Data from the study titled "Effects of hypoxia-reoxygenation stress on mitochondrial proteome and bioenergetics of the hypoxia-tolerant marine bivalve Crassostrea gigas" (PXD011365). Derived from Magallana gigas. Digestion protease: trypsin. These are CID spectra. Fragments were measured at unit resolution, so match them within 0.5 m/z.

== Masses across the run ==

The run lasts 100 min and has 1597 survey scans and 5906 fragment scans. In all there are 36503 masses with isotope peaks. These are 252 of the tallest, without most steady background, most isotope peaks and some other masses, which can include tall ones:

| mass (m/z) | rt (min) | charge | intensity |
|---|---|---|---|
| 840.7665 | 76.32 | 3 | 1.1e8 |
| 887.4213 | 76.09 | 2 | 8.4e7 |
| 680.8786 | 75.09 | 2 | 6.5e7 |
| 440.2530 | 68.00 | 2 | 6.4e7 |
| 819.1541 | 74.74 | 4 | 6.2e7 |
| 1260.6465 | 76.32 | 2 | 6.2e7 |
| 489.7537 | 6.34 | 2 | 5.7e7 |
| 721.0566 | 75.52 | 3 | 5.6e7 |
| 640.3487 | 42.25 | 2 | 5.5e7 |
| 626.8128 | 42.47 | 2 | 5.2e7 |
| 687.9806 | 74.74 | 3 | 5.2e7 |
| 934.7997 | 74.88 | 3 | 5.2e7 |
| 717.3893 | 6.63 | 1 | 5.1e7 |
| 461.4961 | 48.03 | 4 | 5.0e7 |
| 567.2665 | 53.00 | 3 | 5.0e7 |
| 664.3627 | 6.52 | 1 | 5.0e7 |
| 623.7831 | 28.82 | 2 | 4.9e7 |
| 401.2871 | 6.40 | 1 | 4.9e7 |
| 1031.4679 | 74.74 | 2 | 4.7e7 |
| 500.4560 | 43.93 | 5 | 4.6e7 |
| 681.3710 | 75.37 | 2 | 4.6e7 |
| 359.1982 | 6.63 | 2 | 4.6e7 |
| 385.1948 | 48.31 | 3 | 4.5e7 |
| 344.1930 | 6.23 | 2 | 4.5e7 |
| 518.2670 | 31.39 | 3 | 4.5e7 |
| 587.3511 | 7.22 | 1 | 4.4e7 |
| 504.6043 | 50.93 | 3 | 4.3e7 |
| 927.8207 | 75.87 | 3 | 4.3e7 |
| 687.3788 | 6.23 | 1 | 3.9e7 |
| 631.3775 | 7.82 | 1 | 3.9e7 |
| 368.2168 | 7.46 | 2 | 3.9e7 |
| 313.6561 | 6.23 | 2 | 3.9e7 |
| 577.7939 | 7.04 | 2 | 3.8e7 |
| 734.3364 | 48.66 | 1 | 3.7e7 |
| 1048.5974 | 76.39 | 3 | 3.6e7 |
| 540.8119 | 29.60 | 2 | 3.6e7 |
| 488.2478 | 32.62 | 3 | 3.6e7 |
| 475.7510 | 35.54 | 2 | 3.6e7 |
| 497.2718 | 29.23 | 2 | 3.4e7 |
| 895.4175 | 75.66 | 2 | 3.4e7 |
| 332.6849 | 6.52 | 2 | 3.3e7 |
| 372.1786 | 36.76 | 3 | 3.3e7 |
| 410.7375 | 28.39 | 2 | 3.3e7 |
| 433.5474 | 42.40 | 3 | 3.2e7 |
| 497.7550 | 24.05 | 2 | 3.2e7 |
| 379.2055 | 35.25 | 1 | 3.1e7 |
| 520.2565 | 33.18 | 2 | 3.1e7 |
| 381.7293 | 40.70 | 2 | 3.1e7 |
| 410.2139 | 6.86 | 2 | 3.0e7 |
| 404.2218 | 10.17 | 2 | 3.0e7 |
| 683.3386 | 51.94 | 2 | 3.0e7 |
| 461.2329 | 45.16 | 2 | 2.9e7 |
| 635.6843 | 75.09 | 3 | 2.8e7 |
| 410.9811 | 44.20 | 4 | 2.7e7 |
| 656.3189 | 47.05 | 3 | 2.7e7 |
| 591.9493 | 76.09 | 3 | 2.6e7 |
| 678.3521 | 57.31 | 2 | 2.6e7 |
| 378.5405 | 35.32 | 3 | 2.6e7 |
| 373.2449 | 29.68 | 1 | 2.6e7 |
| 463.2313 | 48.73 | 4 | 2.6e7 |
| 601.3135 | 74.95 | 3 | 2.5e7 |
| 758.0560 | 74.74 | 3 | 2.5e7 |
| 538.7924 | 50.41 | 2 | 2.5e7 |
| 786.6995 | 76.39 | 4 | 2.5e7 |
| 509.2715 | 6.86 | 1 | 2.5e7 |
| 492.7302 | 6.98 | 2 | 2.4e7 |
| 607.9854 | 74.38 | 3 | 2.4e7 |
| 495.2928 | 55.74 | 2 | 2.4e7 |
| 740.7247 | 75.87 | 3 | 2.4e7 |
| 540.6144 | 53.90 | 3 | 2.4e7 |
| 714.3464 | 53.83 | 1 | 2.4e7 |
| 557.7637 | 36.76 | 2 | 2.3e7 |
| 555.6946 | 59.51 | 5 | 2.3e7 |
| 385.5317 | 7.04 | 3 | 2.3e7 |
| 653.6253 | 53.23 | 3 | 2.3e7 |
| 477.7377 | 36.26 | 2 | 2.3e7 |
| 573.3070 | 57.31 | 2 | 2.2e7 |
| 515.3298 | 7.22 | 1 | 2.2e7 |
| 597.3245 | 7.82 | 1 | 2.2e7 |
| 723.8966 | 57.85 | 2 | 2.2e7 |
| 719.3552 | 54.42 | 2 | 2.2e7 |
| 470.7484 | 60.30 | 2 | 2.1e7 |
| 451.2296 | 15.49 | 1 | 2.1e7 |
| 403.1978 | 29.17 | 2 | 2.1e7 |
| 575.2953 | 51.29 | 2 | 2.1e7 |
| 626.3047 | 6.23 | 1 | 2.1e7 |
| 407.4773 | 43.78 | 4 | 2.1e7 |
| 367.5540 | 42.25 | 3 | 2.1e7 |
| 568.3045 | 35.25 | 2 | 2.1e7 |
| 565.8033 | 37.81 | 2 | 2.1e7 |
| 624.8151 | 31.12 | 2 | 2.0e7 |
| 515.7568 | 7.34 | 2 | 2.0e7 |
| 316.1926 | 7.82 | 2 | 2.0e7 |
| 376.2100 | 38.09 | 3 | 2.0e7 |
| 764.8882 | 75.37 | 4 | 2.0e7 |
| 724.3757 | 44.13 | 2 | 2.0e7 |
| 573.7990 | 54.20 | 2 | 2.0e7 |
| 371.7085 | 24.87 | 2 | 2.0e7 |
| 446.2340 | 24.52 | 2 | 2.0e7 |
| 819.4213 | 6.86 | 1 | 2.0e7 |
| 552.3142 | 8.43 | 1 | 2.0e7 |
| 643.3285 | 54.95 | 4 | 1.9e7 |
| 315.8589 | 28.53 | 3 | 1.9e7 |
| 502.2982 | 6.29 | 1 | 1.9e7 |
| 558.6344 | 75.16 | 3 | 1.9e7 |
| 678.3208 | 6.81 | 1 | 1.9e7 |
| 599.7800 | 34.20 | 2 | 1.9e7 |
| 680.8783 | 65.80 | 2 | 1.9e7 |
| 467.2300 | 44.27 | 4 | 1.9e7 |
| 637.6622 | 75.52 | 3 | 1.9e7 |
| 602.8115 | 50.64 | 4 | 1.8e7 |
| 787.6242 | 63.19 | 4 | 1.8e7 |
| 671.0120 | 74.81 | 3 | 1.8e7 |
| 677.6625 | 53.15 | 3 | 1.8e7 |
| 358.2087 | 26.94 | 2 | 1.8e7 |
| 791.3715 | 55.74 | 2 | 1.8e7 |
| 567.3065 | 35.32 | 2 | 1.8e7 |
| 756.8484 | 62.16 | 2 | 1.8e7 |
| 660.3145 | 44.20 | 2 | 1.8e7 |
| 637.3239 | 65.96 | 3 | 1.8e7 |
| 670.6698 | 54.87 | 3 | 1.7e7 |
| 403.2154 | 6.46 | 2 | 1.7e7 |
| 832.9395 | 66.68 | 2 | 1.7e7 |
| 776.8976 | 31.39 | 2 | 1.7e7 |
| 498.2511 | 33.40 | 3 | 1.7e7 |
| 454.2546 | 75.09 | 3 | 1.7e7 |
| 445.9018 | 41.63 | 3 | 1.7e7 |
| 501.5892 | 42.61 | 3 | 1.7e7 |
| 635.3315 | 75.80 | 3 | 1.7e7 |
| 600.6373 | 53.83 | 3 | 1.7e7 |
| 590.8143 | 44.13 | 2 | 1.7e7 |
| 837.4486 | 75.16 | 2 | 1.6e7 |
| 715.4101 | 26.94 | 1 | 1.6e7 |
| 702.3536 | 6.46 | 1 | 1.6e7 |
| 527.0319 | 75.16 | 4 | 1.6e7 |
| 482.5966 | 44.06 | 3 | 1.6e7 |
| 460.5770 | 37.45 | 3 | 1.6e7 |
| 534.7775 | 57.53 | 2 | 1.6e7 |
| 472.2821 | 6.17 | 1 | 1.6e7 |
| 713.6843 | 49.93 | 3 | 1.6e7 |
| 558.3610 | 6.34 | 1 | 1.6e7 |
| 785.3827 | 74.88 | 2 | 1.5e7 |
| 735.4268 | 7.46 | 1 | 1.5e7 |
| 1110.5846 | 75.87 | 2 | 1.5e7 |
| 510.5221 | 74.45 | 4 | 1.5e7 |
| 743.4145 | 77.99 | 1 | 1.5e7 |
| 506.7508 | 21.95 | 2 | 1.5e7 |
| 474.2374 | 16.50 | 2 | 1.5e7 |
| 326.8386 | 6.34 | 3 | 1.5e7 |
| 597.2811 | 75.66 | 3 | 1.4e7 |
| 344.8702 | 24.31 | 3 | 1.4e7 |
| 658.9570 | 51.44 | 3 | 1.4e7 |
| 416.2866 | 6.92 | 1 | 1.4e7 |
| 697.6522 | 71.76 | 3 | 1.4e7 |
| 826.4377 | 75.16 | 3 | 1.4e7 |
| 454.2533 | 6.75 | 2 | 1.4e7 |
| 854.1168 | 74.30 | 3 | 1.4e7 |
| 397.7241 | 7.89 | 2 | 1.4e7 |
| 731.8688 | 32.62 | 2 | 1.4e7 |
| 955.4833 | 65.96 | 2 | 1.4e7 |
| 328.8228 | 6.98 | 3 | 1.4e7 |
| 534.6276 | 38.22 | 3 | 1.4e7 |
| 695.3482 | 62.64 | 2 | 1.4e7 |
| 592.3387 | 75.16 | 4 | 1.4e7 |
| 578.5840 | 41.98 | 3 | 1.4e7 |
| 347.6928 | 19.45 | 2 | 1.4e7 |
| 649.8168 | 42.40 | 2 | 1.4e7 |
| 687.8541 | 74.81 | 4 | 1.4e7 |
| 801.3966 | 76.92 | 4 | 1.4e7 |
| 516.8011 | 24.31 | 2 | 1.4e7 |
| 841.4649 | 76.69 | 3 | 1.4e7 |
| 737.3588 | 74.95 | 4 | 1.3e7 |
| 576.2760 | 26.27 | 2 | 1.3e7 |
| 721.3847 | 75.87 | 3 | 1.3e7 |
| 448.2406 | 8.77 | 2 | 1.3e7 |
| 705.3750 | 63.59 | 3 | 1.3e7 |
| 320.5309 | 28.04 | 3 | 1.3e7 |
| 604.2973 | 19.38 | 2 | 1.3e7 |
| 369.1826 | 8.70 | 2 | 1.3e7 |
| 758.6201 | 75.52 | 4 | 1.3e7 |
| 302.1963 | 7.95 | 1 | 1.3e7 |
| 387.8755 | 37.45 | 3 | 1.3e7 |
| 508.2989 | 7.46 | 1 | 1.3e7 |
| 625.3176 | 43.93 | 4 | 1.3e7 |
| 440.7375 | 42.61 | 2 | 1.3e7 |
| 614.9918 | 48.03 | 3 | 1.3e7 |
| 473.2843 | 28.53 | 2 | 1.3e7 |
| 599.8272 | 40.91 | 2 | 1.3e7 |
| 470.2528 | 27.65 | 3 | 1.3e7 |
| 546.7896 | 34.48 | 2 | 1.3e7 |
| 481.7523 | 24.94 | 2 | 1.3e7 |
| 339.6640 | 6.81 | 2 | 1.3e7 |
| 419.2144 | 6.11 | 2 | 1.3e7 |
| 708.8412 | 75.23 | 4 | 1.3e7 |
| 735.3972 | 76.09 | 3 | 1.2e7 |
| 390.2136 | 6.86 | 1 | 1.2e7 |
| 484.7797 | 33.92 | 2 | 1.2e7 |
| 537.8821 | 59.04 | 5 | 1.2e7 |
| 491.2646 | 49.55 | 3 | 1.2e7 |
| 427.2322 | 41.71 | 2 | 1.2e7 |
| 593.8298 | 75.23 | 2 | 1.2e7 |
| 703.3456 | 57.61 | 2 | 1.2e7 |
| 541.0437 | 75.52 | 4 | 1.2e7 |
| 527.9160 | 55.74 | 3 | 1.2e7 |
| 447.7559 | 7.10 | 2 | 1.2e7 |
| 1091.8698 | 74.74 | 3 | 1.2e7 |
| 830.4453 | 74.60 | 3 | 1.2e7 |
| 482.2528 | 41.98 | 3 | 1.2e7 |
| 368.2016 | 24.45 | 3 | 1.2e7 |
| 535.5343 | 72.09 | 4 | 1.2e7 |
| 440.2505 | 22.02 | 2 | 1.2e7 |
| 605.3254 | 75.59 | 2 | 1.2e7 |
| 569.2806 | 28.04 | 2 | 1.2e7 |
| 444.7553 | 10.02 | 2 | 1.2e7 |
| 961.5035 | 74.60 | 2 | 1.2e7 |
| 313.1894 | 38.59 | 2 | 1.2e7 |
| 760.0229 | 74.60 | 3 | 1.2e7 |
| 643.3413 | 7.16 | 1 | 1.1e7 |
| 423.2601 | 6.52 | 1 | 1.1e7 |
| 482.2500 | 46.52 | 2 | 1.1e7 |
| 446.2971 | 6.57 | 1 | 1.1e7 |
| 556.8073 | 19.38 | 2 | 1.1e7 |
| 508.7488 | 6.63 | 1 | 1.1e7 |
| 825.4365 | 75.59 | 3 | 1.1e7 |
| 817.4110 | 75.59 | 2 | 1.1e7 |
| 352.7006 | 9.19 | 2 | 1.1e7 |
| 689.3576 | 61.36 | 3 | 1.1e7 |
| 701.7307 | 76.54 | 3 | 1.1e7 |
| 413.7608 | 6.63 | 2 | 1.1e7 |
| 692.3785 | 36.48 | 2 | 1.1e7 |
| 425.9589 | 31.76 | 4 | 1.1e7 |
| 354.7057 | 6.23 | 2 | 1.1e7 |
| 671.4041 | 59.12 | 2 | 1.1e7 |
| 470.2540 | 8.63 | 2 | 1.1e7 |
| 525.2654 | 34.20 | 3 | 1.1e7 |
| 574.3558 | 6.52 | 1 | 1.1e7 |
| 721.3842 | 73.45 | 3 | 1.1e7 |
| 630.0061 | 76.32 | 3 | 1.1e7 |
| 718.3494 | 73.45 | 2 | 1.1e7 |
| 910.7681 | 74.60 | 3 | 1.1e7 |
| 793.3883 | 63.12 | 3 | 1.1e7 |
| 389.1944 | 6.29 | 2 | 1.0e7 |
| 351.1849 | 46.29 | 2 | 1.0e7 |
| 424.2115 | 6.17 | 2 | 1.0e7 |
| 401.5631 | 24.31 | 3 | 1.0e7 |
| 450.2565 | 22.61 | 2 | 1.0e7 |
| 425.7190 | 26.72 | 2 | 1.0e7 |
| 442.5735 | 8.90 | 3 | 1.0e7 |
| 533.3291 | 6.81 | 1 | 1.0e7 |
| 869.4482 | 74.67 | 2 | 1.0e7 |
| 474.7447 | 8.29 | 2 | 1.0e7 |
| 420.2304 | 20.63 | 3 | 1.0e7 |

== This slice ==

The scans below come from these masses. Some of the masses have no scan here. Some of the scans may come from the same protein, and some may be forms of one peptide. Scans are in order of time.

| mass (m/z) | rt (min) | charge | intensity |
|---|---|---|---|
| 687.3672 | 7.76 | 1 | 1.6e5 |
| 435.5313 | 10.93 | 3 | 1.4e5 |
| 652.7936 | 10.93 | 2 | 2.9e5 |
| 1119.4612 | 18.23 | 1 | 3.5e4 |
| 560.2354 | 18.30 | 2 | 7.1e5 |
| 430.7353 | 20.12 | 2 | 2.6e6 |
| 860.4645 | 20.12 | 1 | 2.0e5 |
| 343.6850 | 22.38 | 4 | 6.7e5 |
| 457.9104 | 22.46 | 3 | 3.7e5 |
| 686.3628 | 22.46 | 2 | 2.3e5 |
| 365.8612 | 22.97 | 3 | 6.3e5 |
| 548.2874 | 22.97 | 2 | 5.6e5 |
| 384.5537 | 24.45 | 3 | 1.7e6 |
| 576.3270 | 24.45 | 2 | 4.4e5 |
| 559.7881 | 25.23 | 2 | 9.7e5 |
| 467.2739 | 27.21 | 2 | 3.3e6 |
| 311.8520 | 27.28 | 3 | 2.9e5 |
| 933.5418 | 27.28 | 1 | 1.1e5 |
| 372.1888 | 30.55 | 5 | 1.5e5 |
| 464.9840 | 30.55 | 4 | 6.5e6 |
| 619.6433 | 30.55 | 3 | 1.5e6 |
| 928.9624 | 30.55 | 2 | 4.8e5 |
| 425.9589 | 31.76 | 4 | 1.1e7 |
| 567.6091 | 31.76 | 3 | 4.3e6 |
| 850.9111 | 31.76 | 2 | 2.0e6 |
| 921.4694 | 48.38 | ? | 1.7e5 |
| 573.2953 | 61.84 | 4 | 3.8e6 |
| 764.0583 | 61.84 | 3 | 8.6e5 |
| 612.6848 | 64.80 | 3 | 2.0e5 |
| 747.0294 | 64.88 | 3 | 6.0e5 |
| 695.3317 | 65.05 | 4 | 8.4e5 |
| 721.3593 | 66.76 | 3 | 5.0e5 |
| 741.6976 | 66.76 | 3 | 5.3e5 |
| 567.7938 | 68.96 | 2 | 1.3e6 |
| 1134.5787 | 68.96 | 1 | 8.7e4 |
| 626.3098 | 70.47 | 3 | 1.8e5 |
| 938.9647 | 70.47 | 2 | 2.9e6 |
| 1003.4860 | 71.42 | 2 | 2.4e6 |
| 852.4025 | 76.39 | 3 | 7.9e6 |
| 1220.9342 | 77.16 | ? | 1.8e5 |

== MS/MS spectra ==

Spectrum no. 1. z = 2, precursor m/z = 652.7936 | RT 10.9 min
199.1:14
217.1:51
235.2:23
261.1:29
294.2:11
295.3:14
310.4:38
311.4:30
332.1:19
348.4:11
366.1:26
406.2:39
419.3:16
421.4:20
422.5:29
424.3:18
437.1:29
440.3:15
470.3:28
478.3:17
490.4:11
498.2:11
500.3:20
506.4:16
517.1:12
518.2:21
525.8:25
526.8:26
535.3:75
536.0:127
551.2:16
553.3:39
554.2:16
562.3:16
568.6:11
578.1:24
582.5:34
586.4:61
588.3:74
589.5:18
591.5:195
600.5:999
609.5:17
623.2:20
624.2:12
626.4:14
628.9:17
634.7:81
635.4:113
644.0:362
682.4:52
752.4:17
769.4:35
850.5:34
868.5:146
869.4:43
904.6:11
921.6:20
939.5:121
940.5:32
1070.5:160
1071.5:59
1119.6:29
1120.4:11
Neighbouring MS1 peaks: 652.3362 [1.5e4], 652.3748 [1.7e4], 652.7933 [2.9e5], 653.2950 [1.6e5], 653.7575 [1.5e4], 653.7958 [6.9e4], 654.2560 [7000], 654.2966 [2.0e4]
Assignment: GKHTEESVAMES
Probability correct: 99%
Protein: 60S ribosomal protein L26 (CGI_10028812, K1QJ08, Magallana gigas)
Peak labels: 235.2 = y2, 366.1 = y3, 437.1 = y4, 1119.6 = y10, 553.3 = b5, 682.4 = b6, 769.4 = b7, 868.5 = b8, 939.5 = b9, 1070.5 = b10, 536.0 = b10^2, 600.5 = b11^2, 217.1 = y2-H2O, 518.2 = y5-H2O, 406.2 = b4-H2O, 535.3 = b5-H2O, 850.5 = b8-H2O, 921.6 = b9-H2O, 591.5 = b11-H2O^2, 644.0 = p-H2O^2, 554.2 = b5 iso1, 869.4 = b8 iso1, 940.5 = b9 iso1, 1071.5 = b10 iso1, 1120.4 = y10 iso1

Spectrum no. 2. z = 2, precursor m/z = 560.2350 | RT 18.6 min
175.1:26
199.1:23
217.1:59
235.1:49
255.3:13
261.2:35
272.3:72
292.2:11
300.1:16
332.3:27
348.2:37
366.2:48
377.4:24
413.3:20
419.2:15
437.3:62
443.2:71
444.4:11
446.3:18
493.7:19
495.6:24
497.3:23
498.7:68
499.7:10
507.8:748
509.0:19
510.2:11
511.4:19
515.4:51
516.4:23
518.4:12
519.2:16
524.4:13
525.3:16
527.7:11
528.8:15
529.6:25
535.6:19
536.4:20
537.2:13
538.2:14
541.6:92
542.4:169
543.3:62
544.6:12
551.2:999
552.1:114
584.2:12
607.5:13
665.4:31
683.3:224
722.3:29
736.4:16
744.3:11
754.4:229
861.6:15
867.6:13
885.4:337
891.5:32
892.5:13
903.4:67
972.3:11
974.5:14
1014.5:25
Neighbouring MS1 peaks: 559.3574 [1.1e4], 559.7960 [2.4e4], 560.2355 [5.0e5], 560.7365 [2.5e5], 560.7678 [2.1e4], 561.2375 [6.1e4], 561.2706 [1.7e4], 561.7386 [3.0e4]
Compared with scan 1, the neutral mass is about 185.12 Da lighter. The peaks in common include that scan's y2, y3 and y4. Shifted by that mass, divided by the ion's charge: that scan's b6 to 497.3 (b4 here), b8 to 683.3 (b6 here), b9 to 754.4 (b7 here), b10 to 885.4 (b8 here), b11^2 to 507.8 (b9^2 here).
Assignment: HTEESVAMES
Probability correct: 99%
Protein: 60S ribosomal protein L26 (CGI_10028812, K1QJ08, Magallana gigas)
Peak labels: 235.1 = y2, 366.2 = y3, 437.3 = y4, 536.4 = y5, 497.3 = b4, 683.3 = b6, 754.4 = b7, 885.4 = b8, 1014.5 = b9, 507.8 = b9^2, 217.1 = y2-H2O, 348.2 = y3-H2O, 665.4 = b6-H2O, 551.2 = p-H2O^2

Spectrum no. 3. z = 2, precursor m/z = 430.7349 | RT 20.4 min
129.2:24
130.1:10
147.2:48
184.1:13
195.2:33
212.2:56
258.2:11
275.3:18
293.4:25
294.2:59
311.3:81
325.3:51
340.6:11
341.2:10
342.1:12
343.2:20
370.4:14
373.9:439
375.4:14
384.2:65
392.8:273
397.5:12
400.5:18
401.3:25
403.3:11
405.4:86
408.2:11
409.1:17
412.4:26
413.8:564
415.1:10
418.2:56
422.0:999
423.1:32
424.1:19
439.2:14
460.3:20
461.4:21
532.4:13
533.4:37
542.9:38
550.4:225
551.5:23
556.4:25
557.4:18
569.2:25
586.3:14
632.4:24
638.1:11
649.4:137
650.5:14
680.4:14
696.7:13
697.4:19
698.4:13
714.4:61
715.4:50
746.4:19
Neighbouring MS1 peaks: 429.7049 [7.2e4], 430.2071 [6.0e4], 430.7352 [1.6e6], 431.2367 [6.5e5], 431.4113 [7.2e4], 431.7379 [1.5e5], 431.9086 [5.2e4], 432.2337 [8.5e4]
Assignment: NPVQFQK
Probability correct: 99%
Protein: Calponin-homology (CH) domain-containing protein (A0A8W8N942, Magallana gigas)
Peak labels: 147.2 = y1, 550.4 = y4, 649.4 = y5, 325.3 = y5^2, 373.9 = y6^2, 212.2 = b2, 311.3 = b3, 714.4 = b6, 129.2 = y1-H2O, 405.4 = y3-NH3, 632.4 = y5-NH3, 195.2 = b2-NH3, 293.4 = b3-H2O, 294.2 = b3-NH3, 422.0 = p-H2O^2, 551.5 = y4 iso1, 650.5 = y5 iso1

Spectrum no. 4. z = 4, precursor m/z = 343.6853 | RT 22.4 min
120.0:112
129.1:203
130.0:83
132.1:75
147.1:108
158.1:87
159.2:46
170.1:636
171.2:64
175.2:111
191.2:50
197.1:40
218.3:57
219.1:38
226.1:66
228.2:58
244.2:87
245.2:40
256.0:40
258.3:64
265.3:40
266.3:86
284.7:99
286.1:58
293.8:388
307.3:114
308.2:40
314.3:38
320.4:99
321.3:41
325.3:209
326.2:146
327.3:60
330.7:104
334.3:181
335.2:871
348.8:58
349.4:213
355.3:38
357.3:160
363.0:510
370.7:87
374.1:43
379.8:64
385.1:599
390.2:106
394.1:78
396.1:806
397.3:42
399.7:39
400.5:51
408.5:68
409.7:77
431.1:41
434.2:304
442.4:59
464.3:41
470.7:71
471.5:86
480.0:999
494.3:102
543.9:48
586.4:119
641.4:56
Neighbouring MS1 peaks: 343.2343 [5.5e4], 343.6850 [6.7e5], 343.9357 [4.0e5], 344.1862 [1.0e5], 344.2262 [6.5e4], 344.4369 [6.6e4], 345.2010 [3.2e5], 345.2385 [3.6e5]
Assignment: WVKPFQGSSHAK
Probability correct: 99%
Protein: Small ribosomal subunit protein uS12 (CGI_10028140, K1RK12, Magallana gigas)
Peak labels: 147.1 = y1, 218.3 = y2, 355.3 = y3, 586.4 = y6, 293.8 = y6^2, 480.0 = y9^2, 320.4 = y9^3, 543.9 = y10^2, 363.0 = y10^3, 396.1 = y11^3, 286.1 = b2, 129.1 = y1-H2O, 494.3 = b4-NH3, 120.0 = F immonium

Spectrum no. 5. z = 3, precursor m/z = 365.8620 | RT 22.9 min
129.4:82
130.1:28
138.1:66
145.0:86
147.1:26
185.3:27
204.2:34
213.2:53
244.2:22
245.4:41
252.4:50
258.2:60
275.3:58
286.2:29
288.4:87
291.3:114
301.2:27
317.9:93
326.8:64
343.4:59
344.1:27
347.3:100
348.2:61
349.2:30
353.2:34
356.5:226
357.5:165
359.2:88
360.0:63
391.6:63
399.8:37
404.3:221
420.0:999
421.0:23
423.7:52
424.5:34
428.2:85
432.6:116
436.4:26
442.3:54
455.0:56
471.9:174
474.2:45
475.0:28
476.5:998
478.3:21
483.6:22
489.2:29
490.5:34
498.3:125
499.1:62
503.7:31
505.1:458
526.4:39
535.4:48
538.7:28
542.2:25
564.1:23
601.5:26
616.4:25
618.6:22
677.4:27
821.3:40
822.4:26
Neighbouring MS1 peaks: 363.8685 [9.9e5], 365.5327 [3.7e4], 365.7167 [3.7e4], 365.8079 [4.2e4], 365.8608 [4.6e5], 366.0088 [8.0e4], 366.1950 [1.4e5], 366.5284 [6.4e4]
Assignment: SGLGYEVDKK
Probability correct: 95%
Protein: Calponin-homology (CH) domain-containing protein (A0A8W8N942, Magallana gigas)
Peak labels: 147.1 = y1, 275.3 = y2, 489.2 = y4, 420.0 = y7^2, 476.5 = y8^2, 317.9 = y8^3, 505.1 = y9^2, 145.0 = b2, 478.3 = b5

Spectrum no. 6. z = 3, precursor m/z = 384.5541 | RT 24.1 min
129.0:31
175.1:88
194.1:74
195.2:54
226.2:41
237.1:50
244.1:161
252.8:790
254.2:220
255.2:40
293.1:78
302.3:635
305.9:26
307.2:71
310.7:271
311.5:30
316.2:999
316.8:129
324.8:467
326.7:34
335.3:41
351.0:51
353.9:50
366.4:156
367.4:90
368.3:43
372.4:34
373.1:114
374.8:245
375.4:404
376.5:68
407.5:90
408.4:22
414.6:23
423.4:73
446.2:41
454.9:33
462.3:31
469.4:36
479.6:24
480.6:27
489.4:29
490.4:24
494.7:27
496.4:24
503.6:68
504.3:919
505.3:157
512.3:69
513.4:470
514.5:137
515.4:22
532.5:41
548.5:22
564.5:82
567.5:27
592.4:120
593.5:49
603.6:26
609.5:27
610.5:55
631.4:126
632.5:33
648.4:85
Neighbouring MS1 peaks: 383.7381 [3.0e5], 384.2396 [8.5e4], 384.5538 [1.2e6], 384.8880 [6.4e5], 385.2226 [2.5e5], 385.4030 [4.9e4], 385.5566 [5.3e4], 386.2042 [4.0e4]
Assignment: KKYEVPYPK
Probability correct: 95%
Could also be: KKEYVIESR (prob. 5%)
Protein: Glutathione S-transferase 3, mitochondrial (CGI_10001344, K1PMB9, Magallana gigas)
Peak labels under the best match: 244.1 = y2, 407.5 = y3, 504.3 = y4, 252.8 = y4^2, 302.3 = y5^2, 648.4 = b5, 324.8 = b5^2, 373.1 = b6^2, 408.4 = y3 iso1, 505.3 = y4 iso1

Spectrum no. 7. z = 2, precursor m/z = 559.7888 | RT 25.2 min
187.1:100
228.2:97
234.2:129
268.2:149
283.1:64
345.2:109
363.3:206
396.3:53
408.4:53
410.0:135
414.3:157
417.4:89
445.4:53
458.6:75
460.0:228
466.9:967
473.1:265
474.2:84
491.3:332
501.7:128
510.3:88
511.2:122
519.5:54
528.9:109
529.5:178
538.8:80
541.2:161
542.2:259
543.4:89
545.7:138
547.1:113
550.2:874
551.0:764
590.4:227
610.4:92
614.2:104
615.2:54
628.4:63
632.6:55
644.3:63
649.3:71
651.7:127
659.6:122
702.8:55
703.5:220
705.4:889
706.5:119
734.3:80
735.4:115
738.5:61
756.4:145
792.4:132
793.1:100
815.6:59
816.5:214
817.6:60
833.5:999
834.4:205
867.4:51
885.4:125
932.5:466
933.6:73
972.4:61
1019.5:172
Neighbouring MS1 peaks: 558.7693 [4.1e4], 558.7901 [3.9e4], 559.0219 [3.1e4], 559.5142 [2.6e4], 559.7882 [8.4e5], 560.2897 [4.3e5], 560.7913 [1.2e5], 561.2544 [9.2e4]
Assignment: VSVQDVQESK
Probability correct: 99%
Protein: EF-hand domain-containing protein (A0A8W8MDX3, Magallana gigas)
Peak labels: 234.2 = y2, 363.3 = y3, 491.3 = y4, 590.4 = y5, 705.4 = y6, 833.5 = y7, 417.4 = y7^2, 932.5 = y8, 466.9 = y8^2, 1019.5 = y9, 510.3 = y9^2, 187.1 = b2, 414.3 = b4, 628.4 = b6, 756.4 = b7, 885.4 = b8, 972.4 = b9, 345.2 = y3-H2O, 815.6 = y7-H2O, 408.4 = y7-H2O^2, 268.2 = b3-H2O, 396.3 = b4-H2O, 610.4 = b6-H2O, 738.5 = b7-H2O, 867.4 = b8-H2O, 706.5 = y6 iso1, 834.4 = y7 iso1, 933.6 = y8 iso1

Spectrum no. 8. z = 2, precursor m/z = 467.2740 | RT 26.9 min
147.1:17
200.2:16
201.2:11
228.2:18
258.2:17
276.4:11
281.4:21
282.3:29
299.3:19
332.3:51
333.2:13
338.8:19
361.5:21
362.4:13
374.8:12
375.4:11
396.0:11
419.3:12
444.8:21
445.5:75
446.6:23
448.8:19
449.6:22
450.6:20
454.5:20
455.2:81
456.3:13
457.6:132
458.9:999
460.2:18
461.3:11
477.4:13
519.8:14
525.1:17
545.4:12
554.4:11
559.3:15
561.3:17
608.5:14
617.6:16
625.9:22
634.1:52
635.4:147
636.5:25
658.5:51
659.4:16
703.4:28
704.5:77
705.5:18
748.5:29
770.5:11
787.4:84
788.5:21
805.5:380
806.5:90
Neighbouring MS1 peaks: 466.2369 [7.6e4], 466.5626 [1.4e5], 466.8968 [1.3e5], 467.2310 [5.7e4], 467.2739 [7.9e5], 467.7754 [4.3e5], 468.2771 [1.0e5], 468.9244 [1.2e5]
Assignment: KGLPYVEK
Probability correct: 99%
Protein: NADH dehydrogenase [ubiquinone] 1 beta subcomplex subunit 11, mitochondrial (CGI_10020618, K1QKK2, Magallana gigas)
Peak labels: 635.4 = y5, 748.5 = y6, 805.5 = y7, 658.5 = b6, 787.4 = b7, 281.4 = b3-H2O, 282.3 = b3-NH3, 636.5 = y5 iso1, 659.4 = b6 iso1, 806.5 = y7 iso1

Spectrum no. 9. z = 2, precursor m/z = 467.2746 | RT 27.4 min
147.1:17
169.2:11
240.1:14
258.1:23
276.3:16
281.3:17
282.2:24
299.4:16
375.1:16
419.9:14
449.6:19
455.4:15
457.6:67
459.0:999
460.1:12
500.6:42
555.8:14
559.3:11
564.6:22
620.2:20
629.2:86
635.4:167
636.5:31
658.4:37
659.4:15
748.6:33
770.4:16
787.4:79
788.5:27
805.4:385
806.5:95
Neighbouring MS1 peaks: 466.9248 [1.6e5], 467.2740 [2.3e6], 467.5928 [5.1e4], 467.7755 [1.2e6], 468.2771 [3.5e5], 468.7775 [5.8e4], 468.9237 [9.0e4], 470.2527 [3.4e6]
The same precursor as scan 8. Recurring here: scan 8's b6, y5, y6 and y7.
Assignment: KGLPYVEK
Probability correct: 99%
Protein: NADH dehydrogenase [ubiquinone] 1 beta subcomplex subunit 11, mitochondrial (CGI_10020618, K1QKK2, Magallana gigas)
Peak labels: 147.1 = y1, 635.4 = y5, 748.6 = y6, 805.4 = y7, 559.3 = b5, 658.4 = b6, 258.1 = y2-H2O, 282.2 = b3-NH3, 636.5 = y5 iso1, 659.4 = b6 iso1, 806.5 = y7 iso1

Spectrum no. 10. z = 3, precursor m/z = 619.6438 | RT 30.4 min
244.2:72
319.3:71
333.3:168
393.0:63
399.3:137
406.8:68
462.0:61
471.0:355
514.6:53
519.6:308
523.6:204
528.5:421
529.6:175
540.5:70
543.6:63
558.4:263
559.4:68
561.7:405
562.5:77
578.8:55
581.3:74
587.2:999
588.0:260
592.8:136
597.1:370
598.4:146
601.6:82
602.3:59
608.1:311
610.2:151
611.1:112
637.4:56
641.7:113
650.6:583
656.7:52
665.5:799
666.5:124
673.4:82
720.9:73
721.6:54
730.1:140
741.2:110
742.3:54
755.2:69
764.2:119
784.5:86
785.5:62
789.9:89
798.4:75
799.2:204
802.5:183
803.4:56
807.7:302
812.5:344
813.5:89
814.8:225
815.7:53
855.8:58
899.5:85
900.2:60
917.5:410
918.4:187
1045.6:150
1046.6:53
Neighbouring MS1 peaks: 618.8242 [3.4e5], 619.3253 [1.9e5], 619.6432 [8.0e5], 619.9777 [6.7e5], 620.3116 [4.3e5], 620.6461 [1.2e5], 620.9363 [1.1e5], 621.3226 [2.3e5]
Assignment: RLEEHFKDEDLNSPK
Probability correct: 99%
Protein: NADH dehydrogenase [ubiquinone] 1 beta subcomplex subunit 11, mitochondrial (CGI_10020618, K1QKK2, Magallana gigas)
Peak labels: 244.2 = y2, 558.4 = y5, 673.4 = y6, 802.5 = y7, 917.5 = y8, 1045.6 = y9, 523.6 = y9^2, 597.1 = y10^2, 665.5 = y11^2, 730.1 = y12^2, 399.3 = b3, 333.3 = b5^2, 812.5 = b6, 406.8 = b6^2, 471.0 = b7^2, 528.5 = b8^2, 592.8 = b9^2, 650.6 = b10^2, 764.2 = b12^2, 807.7 = b13^2, 720.9 = y12-H2O^2, 798.4 = b13-H2O^2, 637.4 = a5, 784.5 = a6 or y7-H2O, 559.4 = y5 iso1, 803.4 = y7 iso1, 813.5 = b6 iso1, 918.4 = y8 iso1, 1046.6 = y9 iso1

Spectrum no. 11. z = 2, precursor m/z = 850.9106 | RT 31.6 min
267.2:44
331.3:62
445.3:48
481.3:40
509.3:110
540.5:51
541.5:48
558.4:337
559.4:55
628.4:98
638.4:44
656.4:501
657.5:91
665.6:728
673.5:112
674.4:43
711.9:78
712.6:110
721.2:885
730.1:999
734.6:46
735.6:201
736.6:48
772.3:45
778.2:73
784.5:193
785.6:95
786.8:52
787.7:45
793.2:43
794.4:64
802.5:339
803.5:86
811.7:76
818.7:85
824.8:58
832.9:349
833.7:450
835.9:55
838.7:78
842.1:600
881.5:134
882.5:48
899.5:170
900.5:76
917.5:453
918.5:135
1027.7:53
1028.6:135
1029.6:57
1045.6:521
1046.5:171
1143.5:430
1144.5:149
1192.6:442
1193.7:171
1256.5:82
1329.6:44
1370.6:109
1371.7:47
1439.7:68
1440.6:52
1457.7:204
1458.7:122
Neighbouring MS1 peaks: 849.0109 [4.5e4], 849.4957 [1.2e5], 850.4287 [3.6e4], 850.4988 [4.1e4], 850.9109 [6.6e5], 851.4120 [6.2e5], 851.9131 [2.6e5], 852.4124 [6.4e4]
Against scan 10, this peptide measures about 156.10 Da lighter. Shared peaks include scan 10's y5, y6, y7, y8, y9, y11^2 and y12^2. Moved by the same mass: scan 10's b6 to 656.4 (b5 here).
Assignment: LEEHFKDEDLNSPK
Probability correct: 99%
Protein: NADH dehydrogenase [ubiquinone] 1 beta subcomplex subunit 11, mitochondrial (CGI_10020618, K1QKK2, Magallana gigas)
Peak labels: 331.3 = y3, 445.3 = y4, 558.4 = y5, 673.5 = y6, 802.5 = y7, 917.5 = y8, 1045.6 = y9, 1192.6 = y10, 1329.6 = y11, 665.6 = y11^2, 730.1 = y12^2, 794.4 = y13^2, 509.3 = b4, 656.4 = b5, 784.5 = b6, 899.5 = b7, 1028.6 = b8, 1143.5 = b9, 1256.5 = b10, 1370.6 = b11, 1457.7 = b12, 540.5 = y5-H2O, 1027.7 = y9-H2O, 638.4 = b5-H2O, 881.5 = b7-H2O, 1439.7 = b12-H2O, 481.3 = a4, 628.4 = a5, 842.1 = p-H2O^2, 559.4 = y5 iso1, 657.5 = b5 iso1, 674.4 = y6 iso1, 785.6 = b6 iso1, 803.5 = y7 iso1, 918.5 = y8 iso1, 1029.6 = b8 iso1, 1046.5 = y9 iso1, 1144.5 = b9 iso1, 1193.7 = y10 iso1, 1371.7 = b11 iso1

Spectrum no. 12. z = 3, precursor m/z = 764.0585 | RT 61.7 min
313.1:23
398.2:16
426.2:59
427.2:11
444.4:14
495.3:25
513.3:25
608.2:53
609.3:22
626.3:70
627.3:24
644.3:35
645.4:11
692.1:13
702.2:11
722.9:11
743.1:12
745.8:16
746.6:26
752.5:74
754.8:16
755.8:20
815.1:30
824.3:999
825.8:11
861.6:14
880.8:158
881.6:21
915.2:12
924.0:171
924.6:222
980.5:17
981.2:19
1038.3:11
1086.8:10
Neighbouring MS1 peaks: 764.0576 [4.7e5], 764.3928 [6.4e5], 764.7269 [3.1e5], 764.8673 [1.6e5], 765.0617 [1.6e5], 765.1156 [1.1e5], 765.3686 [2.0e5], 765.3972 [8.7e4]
Assignment: ESNLSIPFTPEDIADETKRK
Probability correct: 90%
Protein: NADH dehydrogenase [ubiquinone] 1 beta subcomplex subunit 11, mitochondrial (CGI_10020618, K1QKK2, Magallana gigas)
Peak labels: 824.3 = y14^2, 880.8 = y15^2, 924.0 = y16^2, 644.3 = b6, 495.3 = b9^2, 608.2 = b11^2, 313.1 = b3-H2O, 426.2 = b4-H2O, 513.3 = b5-H2O, 626.3 = b6-H2O, 427.2 = b4-H2O iso1, 645.4 = b6 iso1

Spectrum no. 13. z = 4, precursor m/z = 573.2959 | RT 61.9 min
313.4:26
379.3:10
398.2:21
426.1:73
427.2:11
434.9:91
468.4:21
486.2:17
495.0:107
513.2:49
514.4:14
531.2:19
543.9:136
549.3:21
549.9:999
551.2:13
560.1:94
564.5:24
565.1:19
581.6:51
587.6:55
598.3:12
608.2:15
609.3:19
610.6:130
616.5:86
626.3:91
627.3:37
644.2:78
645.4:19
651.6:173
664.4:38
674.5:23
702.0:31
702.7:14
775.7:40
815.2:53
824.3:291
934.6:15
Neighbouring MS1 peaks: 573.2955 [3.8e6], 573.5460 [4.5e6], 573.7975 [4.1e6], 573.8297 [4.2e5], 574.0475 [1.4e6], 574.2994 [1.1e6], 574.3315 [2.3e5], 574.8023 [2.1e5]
Assignment: ESNLSIPFTPEDIADETKRK
Probability correct: 90%
Protein: NADH dehydrogenase [ubiquinone] 1 beta subcomplex subunit 11, mitochondrial (CGI_10020618, K1QKK2, Magallana gigas)
Peak labels: 651.6 = y11^2, 434.9 = y11^3, 702.0 = y12^2, 468.4 = y12^3, 775.7 = y13^2, 824.3 = y14^2, 549.9 = y14^3, 616.5 = y16^3, 644.2 = b6, 543.9 = b10^2, 610.6 = y16-H2O^3, 426.1 = b4-H2O, 513.2 = b5-H2O, 626.3 = b6-H2O, 427.2 = b4-H2O iso1, 645.4 = b6 iso1

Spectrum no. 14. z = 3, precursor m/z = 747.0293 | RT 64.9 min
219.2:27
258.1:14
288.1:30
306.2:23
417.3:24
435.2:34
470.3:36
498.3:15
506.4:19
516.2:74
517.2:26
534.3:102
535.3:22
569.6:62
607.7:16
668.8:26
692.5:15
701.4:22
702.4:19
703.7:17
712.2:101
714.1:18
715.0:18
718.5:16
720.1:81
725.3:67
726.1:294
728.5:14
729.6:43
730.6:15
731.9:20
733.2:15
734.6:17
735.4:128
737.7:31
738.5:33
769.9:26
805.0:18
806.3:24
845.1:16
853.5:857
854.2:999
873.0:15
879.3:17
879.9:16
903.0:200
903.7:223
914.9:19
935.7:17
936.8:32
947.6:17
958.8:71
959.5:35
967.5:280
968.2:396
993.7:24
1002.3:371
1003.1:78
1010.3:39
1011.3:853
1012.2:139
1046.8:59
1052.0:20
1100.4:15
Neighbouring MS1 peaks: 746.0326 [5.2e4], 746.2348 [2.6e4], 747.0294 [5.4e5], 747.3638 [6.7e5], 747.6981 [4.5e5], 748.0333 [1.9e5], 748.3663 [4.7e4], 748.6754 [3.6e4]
Assignment: M[+15.9949]ASEVPADSLGDEWKGYVLR
Probability correct: 99%
Protein: 40S ribosomal protein S6 (A0A8W8I4X4, Magallana gigas)
Peak labels: 735.4 = y6, 712.2 = y12^2, 853.5 = y15^2, 903.0 = y16^2, 1011.3 = y18^2, 1046.8 = y19^2, 219.2 = b2, 306.2 = b3, 435.2 = b4, 534.3 = b5, 1002.3 = y18-H2O^2, 417.3 = b4-H2O, 516.2 = b5-H2O, 967.5 = y17^2 or b18-H2O^2, 517.2 = b5-H2O iso1, 535.3 = b5 iso1

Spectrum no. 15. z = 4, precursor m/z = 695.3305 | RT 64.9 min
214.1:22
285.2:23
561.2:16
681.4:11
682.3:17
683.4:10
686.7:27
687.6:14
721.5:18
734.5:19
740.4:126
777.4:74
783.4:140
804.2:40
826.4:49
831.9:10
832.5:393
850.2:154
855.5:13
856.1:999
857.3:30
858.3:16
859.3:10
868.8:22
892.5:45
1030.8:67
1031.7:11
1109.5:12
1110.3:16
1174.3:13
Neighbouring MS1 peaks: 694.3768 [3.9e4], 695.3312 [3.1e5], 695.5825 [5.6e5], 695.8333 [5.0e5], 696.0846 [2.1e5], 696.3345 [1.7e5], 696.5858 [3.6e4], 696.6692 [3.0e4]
Assignment: NVAFEGTPNLEGFYDFNSKDETKR
Probability correct: 90%
Protein: 28S ribosomal protein S34, mitochondrial (CGI_10025756, K1RJH1, Magallana gigas)
Peak labels: 804.2 = y13^2, 1030.8 = y17^2, 740.4 = y19^3, 783.4 = y20^3, 832.5 = y21^3, 856.1 = y22^3, 214.1 = b2, 892.5 = b16-H2O^2, 850.2 = y22-NH3^3 or y22-H2O^3

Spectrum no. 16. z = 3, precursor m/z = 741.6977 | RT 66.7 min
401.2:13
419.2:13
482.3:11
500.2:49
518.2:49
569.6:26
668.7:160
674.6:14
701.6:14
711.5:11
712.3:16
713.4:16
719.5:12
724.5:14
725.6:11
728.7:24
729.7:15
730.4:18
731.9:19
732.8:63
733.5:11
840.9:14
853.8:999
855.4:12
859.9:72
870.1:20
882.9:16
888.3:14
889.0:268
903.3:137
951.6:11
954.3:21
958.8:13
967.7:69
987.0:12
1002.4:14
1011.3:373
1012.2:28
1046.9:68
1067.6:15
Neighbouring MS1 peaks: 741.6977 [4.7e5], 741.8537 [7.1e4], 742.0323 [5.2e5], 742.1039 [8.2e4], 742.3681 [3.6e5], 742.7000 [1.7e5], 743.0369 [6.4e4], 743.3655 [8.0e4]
Compared with scan 14, the neutral mass is about 15.99 Da lighter. Shared peaks include that scan's y15^2, y16^2, y18^2 and y19^2. Moved by the same mass: scan 14's b5 to 518.2.
Assignment: MASEVPADSLGDEWKGYVLR
Probability correct: 90%
Protein: 40S ribosomal protein S6 (A0A8W8I4X4, Magallana gigas)
Peak labels: 853.8 = y15^2, 569.6 = y15^3, 903.3 = y16^2, 967.7 = y17^2, 1011.3 = y18^2, 1046.9 = y19^2, 518.2 = b5, 500.2 = b5-H2O, 668.7 = y11^2 or y18-H2O^3

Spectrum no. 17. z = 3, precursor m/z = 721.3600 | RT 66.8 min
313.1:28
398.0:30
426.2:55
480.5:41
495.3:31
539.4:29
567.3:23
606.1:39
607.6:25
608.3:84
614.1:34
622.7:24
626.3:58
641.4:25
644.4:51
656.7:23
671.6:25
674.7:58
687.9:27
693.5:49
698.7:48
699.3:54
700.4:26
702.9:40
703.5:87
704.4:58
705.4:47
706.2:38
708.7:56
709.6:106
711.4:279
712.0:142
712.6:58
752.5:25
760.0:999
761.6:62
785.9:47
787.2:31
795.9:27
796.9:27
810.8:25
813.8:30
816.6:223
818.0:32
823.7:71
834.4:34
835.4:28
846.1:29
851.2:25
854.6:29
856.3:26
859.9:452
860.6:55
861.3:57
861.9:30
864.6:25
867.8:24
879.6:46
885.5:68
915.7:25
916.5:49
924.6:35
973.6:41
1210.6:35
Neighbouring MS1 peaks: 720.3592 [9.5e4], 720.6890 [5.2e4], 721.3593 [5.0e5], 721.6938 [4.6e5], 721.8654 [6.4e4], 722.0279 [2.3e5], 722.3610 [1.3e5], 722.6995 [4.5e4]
Relative to scan 12, the neutral mass is about 128.10 Da lighter. Recurring here: that scan's b6 and b11^2. Shifted by that mass, divided by the ion's charge: that scan's y14^2 to 760.0 (y13^2 here), y15^2 to 816.6 (y14^2 here), y16^2 to 859.9 (y15^2 here).
Assignment: ESNLSIPFTPEDIADETKR
Probability correct: 90%
Protein: NADH dehydrogenase [ubiquinone] 1 beta subcomplex subunit 11, mitochondrial (CGI_10020618, K1QKK2, Magallana gigas)
Peak labels: 711.4 = y12^2, 760.0 = y13^2, 816.6 = y14^2, 859.9 = y15^2, 916.5 = y16^2, 973.6 = y17^2, 644.4 = b6, 608.3 = b11^2, 313.1 = b3-H2O, 626.3 = b6-H2O

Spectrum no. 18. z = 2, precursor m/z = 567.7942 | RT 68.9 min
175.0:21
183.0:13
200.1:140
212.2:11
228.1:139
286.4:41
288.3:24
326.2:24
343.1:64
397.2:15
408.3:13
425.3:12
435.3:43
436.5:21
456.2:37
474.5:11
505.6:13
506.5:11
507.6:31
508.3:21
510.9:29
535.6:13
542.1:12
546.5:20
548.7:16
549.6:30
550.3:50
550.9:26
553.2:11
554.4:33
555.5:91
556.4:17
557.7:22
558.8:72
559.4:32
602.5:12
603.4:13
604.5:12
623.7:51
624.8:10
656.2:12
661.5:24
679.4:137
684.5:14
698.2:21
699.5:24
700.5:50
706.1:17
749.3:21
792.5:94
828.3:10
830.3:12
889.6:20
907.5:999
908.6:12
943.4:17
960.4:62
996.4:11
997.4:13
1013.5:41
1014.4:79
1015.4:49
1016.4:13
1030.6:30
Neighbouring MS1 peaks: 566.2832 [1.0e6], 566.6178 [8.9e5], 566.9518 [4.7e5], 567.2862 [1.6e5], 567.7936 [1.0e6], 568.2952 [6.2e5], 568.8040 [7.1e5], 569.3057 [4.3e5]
Assignment: NIDLDEFIR
Probability correct: 99%
Protein: EF-hand domain-containing protein (A0A8W8MDX3, Magallana gigas)
Peak labels: 175.0 = y1, 288.3 = y2, 435.3 = y3, 679.4 = y5, 792.5 = y6, 907.5 = y7, 510.9 = y8^2, 228.1 = b2, 343.1 = b3, 456.2 = b4, 700.5 = b6, 960.4 = b8, 661.5 = y5-H2O, 889.6 = y7-H2O, 326.2 = b3-NH3, 554.4 = b5-NH3, 200.1 = a2, 558.8 = p-H2O^2, 908.6 = y7 iso1

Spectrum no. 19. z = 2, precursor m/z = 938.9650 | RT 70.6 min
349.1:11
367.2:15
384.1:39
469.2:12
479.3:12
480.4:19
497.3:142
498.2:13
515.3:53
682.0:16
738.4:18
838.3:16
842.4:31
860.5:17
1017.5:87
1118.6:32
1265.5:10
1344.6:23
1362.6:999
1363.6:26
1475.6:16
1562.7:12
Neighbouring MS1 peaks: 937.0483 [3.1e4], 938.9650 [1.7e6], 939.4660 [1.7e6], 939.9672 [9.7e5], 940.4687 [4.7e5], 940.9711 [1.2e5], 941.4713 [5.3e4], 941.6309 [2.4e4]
Assignment: SNLSIPFTPEDIADETK
Probability correct: 90%
Protein: NADH dehydrogenase [ubiquinone] 1 beta subcomplex subunit 11, mitochondrial (CGI_10020618, K1QKK2, Magallana gigas)
Peak labels: 1017.5 = y9, 1118.6 = y10, 1362.6 = y12, 515.3 = b5, 860.5 = b8, 1344.6 = y12-H2O, 384.1 = b4-H2O, 497.3 = b5-H2O, 842.4 = b8-H2O, 1363.6 = y12 iso1

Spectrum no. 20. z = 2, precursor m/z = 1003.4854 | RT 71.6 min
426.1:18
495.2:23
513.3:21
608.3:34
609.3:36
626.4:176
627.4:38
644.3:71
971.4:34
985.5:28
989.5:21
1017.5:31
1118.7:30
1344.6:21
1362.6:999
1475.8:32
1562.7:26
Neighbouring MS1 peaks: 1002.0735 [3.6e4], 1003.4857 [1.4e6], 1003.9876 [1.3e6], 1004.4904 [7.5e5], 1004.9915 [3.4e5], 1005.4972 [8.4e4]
Against scan 19, this peptide measures about 129.04 Da heavier. The peaks in common include scan 19's y9, y10 and y12. Shifted by that mass: that scan's b5 to 644.3 (b6 here), b8 to 989.5 (b9 here).
Assignment: ESNLSIPFTPEDIADETK
Probability correct: 90%
Protein: NADH dehydrogenase [ubiquinone] 1 beta subcomplex subunit 11, mitochondrial (CGI_10020618, K1QKK2, Magallana gigas)
Peak labels: 1017.5 = y9, 1118.7 = y10, 1362.6 = y12, 1475.8 = y13, 1562.7 = y14, 644.3 = b6, 989.5 = b9, 1344.6 = y12-H2O, 426.1 = b4-H2O, 513.3 = b5-H2O, 626.4 = b6-H2O, 971.4 = b9-H2O

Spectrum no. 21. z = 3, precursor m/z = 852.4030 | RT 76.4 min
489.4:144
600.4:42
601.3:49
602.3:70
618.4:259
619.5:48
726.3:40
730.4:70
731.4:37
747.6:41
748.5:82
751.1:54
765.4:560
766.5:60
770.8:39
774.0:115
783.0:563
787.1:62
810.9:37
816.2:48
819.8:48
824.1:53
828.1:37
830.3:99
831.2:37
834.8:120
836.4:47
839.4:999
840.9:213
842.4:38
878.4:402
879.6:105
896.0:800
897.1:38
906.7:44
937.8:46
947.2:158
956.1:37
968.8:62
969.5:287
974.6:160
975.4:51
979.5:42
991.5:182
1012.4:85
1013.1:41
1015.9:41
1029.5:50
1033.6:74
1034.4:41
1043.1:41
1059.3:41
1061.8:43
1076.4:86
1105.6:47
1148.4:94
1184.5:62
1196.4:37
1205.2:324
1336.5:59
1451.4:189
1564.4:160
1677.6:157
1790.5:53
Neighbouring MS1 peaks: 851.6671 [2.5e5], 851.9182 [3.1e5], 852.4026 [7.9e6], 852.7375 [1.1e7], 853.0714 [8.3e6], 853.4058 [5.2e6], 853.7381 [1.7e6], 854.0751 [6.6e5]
Assignment: ISQSGEDMVEEMDLIIFENDLK
Probability correct: 99%
Protein: ATP synthase subunit d, mitochondrial (A0A8W8MI88, Magallana gigas)
Peak labels: 489.4 = y4, 618.4 = y5, 765.4 = y6, 878.4 = y7, 991.5 = y8, 602.3 = b6, 947.2 = b9, 1076.4 = b10, 1336.5 = b12, 1451.4 = b13, 726.3 = b13^2, 1564.4 = b14, 783.0 = b14^2, 1677.6 = b15, 839.4 = b15^2, 896.0 = b16^2, 969.5 = b17^2, 1148.4 = b20^2, 1205.2 = b21^2, 600.4 = y5-H2O, 774.0 = b14-H2O^2, 830.3 = b8-H2O or b15-H2O^2, 619.5 = y5 iso1, 766.5 = y6 iso1, 879.6 = y7 iso1

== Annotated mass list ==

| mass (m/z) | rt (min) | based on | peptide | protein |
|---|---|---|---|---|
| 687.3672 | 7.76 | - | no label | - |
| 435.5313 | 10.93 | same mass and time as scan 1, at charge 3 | GKHTEESVAMES | 60S ribosomal protein L26 (K1QJ08) |
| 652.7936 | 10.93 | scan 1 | GKHTEESVAMES | 60S ribosomal protein L26 (K1QJ08) |
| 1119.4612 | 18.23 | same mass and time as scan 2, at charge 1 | HTEESVAMES | 60S ribosomal protein L26 (K1QJ08) |
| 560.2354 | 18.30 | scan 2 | HTEESVAMES | 60S ribosomal protein L26 (K1QJ08) |
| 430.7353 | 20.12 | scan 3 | NPVQFQK | Calponin-homology (CH) domain-containing protein (A0A8W8N942) |
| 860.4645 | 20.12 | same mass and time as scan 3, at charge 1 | NPVQFQK | Calponin-homology (CH) domain-containing protein (A0A8W8N942) |
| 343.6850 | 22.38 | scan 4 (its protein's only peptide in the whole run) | WVKPFQGSSHAK | Small ribosomal subunit protein uS12 (K1RK12) (rests on one peptide) |
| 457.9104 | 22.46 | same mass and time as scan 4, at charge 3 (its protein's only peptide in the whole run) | WVKPFQGSSHAK | Small ribosomal subunit protein uS12 (K1RK12) (rests on one peptide) |
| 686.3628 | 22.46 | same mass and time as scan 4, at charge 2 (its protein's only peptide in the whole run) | WVKPFQGSSHAK | Small ribosomal subunit protein uS12 (K1RK12) (rests on one peptide) |
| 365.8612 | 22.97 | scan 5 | SGLGYEVDKK | Calponin-homology (CH) domain-containing protein (A0A8W8N942) |
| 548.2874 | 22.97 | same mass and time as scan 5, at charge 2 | SGLGYEVDKK | Calponin-homology (CH) domain-containing protein (A0A8W8N942) |
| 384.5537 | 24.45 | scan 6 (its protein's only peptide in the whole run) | KKYEVPYPK | Glutathione S-transferase 3, mitochondrial (K1PMB9) (rests on one peptide) |
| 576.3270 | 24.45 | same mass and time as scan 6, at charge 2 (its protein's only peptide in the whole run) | KKYEVPYPK | Glutathione S-transferase 3, mitochondrial (K1PMB9) (rests on one peptide) |
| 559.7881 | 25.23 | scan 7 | VSVQDVQESK | EF-hand domain-containing protein (A0A8W8MDX3) |
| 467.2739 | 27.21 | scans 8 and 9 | KGLPYVEK | NADH dehydrogenase [ubiquinone] 1 beta subcomplex subunit 11, mitochondrial (K1QKK2) |
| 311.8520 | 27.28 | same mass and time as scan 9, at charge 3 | KGLPYVEK | NADH dehydrogenase [ubiquinone] 1 beta subcomplex subunit 11, mitochondrial (K1QKK2) |
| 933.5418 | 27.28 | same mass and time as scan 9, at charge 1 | KGLPYVEK | NADH dehydrogenase [ubiquinone] 1 beta subcomplex subunit 11, mitochondrial (K1QKK2) |
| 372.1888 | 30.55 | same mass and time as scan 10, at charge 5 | RLEEHFKDEDLNSPK | NADH dehydrogenase [ubiquinone] 1 beta subcomplex subunit 11, mitochondrial (K1QKK2) |
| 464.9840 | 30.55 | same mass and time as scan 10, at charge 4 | RLEEHFKDEDLNSPK | NADH dehydrogenase [ubiquinone] 1 beta subcomplex subunit 11, mitochondrial (K1QKK2) |
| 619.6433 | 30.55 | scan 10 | RLEEHFKDEDLNSPK | NADH dehydrogenase [ubiquinone] 1 beta subcomplex subunit 11, mitochondrial (K1QKK2) |
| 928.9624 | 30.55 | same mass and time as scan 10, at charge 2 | RLEEHFKDEDLNSPK | NADH dehydrogenase [ubiquinone] 1 beta subcomplex subunit 11, mitochondrial (K1QKK2) |
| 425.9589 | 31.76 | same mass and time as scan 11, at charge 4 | LEEHFKDEDLNSPK | NADH dehydrogenase [ubiquinone] 1 beta subcomplex subunit 11, mitochondrial (K1QKK2) |
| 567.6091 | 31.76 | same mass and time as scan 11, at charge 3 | LEEHFKDEDLNSPK | NADH dehydrogenase [ubiquinone] 1 beta subcomplex subunit 11, mitochondrial (K1QKK2) |
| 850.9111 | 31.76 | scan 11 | LEEHFKDEDLNSPK | NADH dehydrogenase [ubiquinone] 1 beta subcomplex subunit 11, mitochondrial (K1QKK2) |
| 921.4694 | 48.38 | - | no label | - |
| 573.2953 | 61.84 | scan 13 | ESNLSIPFTPEDIADETKRK | NADH dehydrogenase [ubiquinone] 1 beta subcomplex subunit 11, mitochondrial (K1QKK2) |
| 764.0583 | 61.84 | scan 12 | ESNLSIPFTPEDIADETKRK | NADH dehydrogenase [ubiquinone] 1 beta subcomplex subunit 11, mitochondrial (K1QKK2) |
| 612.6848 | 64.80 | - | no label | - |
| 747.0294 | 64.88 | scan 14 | M[+15.9949]ASEVPADSLGDEWKGYVLR | 40S ribosomal protein S6 (A0A8W8I4X4) |
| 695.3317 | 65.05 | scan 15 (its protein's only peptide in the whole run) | NVAFEGTPNLEGFYDFNSKDETKR | 28S ribosomal protein S34, mitochondrial (K1RJH1) (rests on one peptide) |
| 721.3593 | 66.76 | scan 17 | ESNLSIPFTPEDIADETKR | NADH dehydrogenase [ubiquinone] 1 beta subcomplex subunit 11, mitochondrial (K1QKK2) |
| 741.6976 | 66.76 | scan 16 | MASEVPADSLGDEWKGYVLR | 40S ribosomal protein S6 (A0A8W8I4X4) |
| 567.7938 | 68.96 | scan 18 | NIDLDEFIR | EF-hand domain-containing protein (A0A8W8MDX3) |
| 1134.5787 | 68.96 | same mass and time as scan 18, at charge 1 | NIDLDEFIR | EF-hand domain-containing protein (A0A8W8MDX3) |
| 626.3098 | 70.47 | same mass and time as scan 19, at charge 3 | SNLSIPFTPEDIADETK | NADH dehydrogenase [ubiquinone] 1 beta subcomplex subunit 11, mitochondrial (K1QKK2) |
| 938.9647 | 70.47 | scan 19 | SNLSIPFTPEDIADETK | NADH dehydrogenase [ubiquinone] 1 beta subcomplex subunit 11, mitochondrial (K1QKK2) |
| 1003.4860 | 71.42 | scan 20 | ESNLSIPFTPEDIADETK | NADH dehydrogenase [ubiquinone] 1 beta subcomplex subunit 11, mitochondrial (K1QKK2) |
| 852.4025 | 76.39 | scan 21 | ISQSGEDMVEEMDLIIFENDLK | ATP synthase subunit d, mitochondrial (A0A8W8MI88) |
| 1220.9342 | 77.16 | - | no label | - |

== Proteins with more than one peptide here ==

- Scans 1 and 2: 2 peptides of 60S ribosomal protein L26 (CGI_10028812, K1QJ08, Magallana gigas). These scans cover residues 1061-1072 of its 1072 residues.
- Scans 3 and 5: 2 peptides of Calponin-homology (CH) domain-containing protein (A0A8W8N942, Magallana gigas). These scans cover residues 41-50 and 114-120 of its 197 residues.
- Scans 7 and 18: 2 peptides of EF-hand domain-containing protein (A0A8W8MDX3, Magallana gigas). These scans cover residues 14-23 and 103-111 of its 172 residues.
- Scans 8, 9, 10, 11, 12, 13, 17, 19 and 20: 7 peptides of NADH dehydrogenase [ubiquinone] 1 beta subcomplex subunit 11, mitochondrial (CGI_10020618, K1QKK2, Magallana gigas). These scans cover residues 37-56, 61-75 and 140-147 of its 192 residues.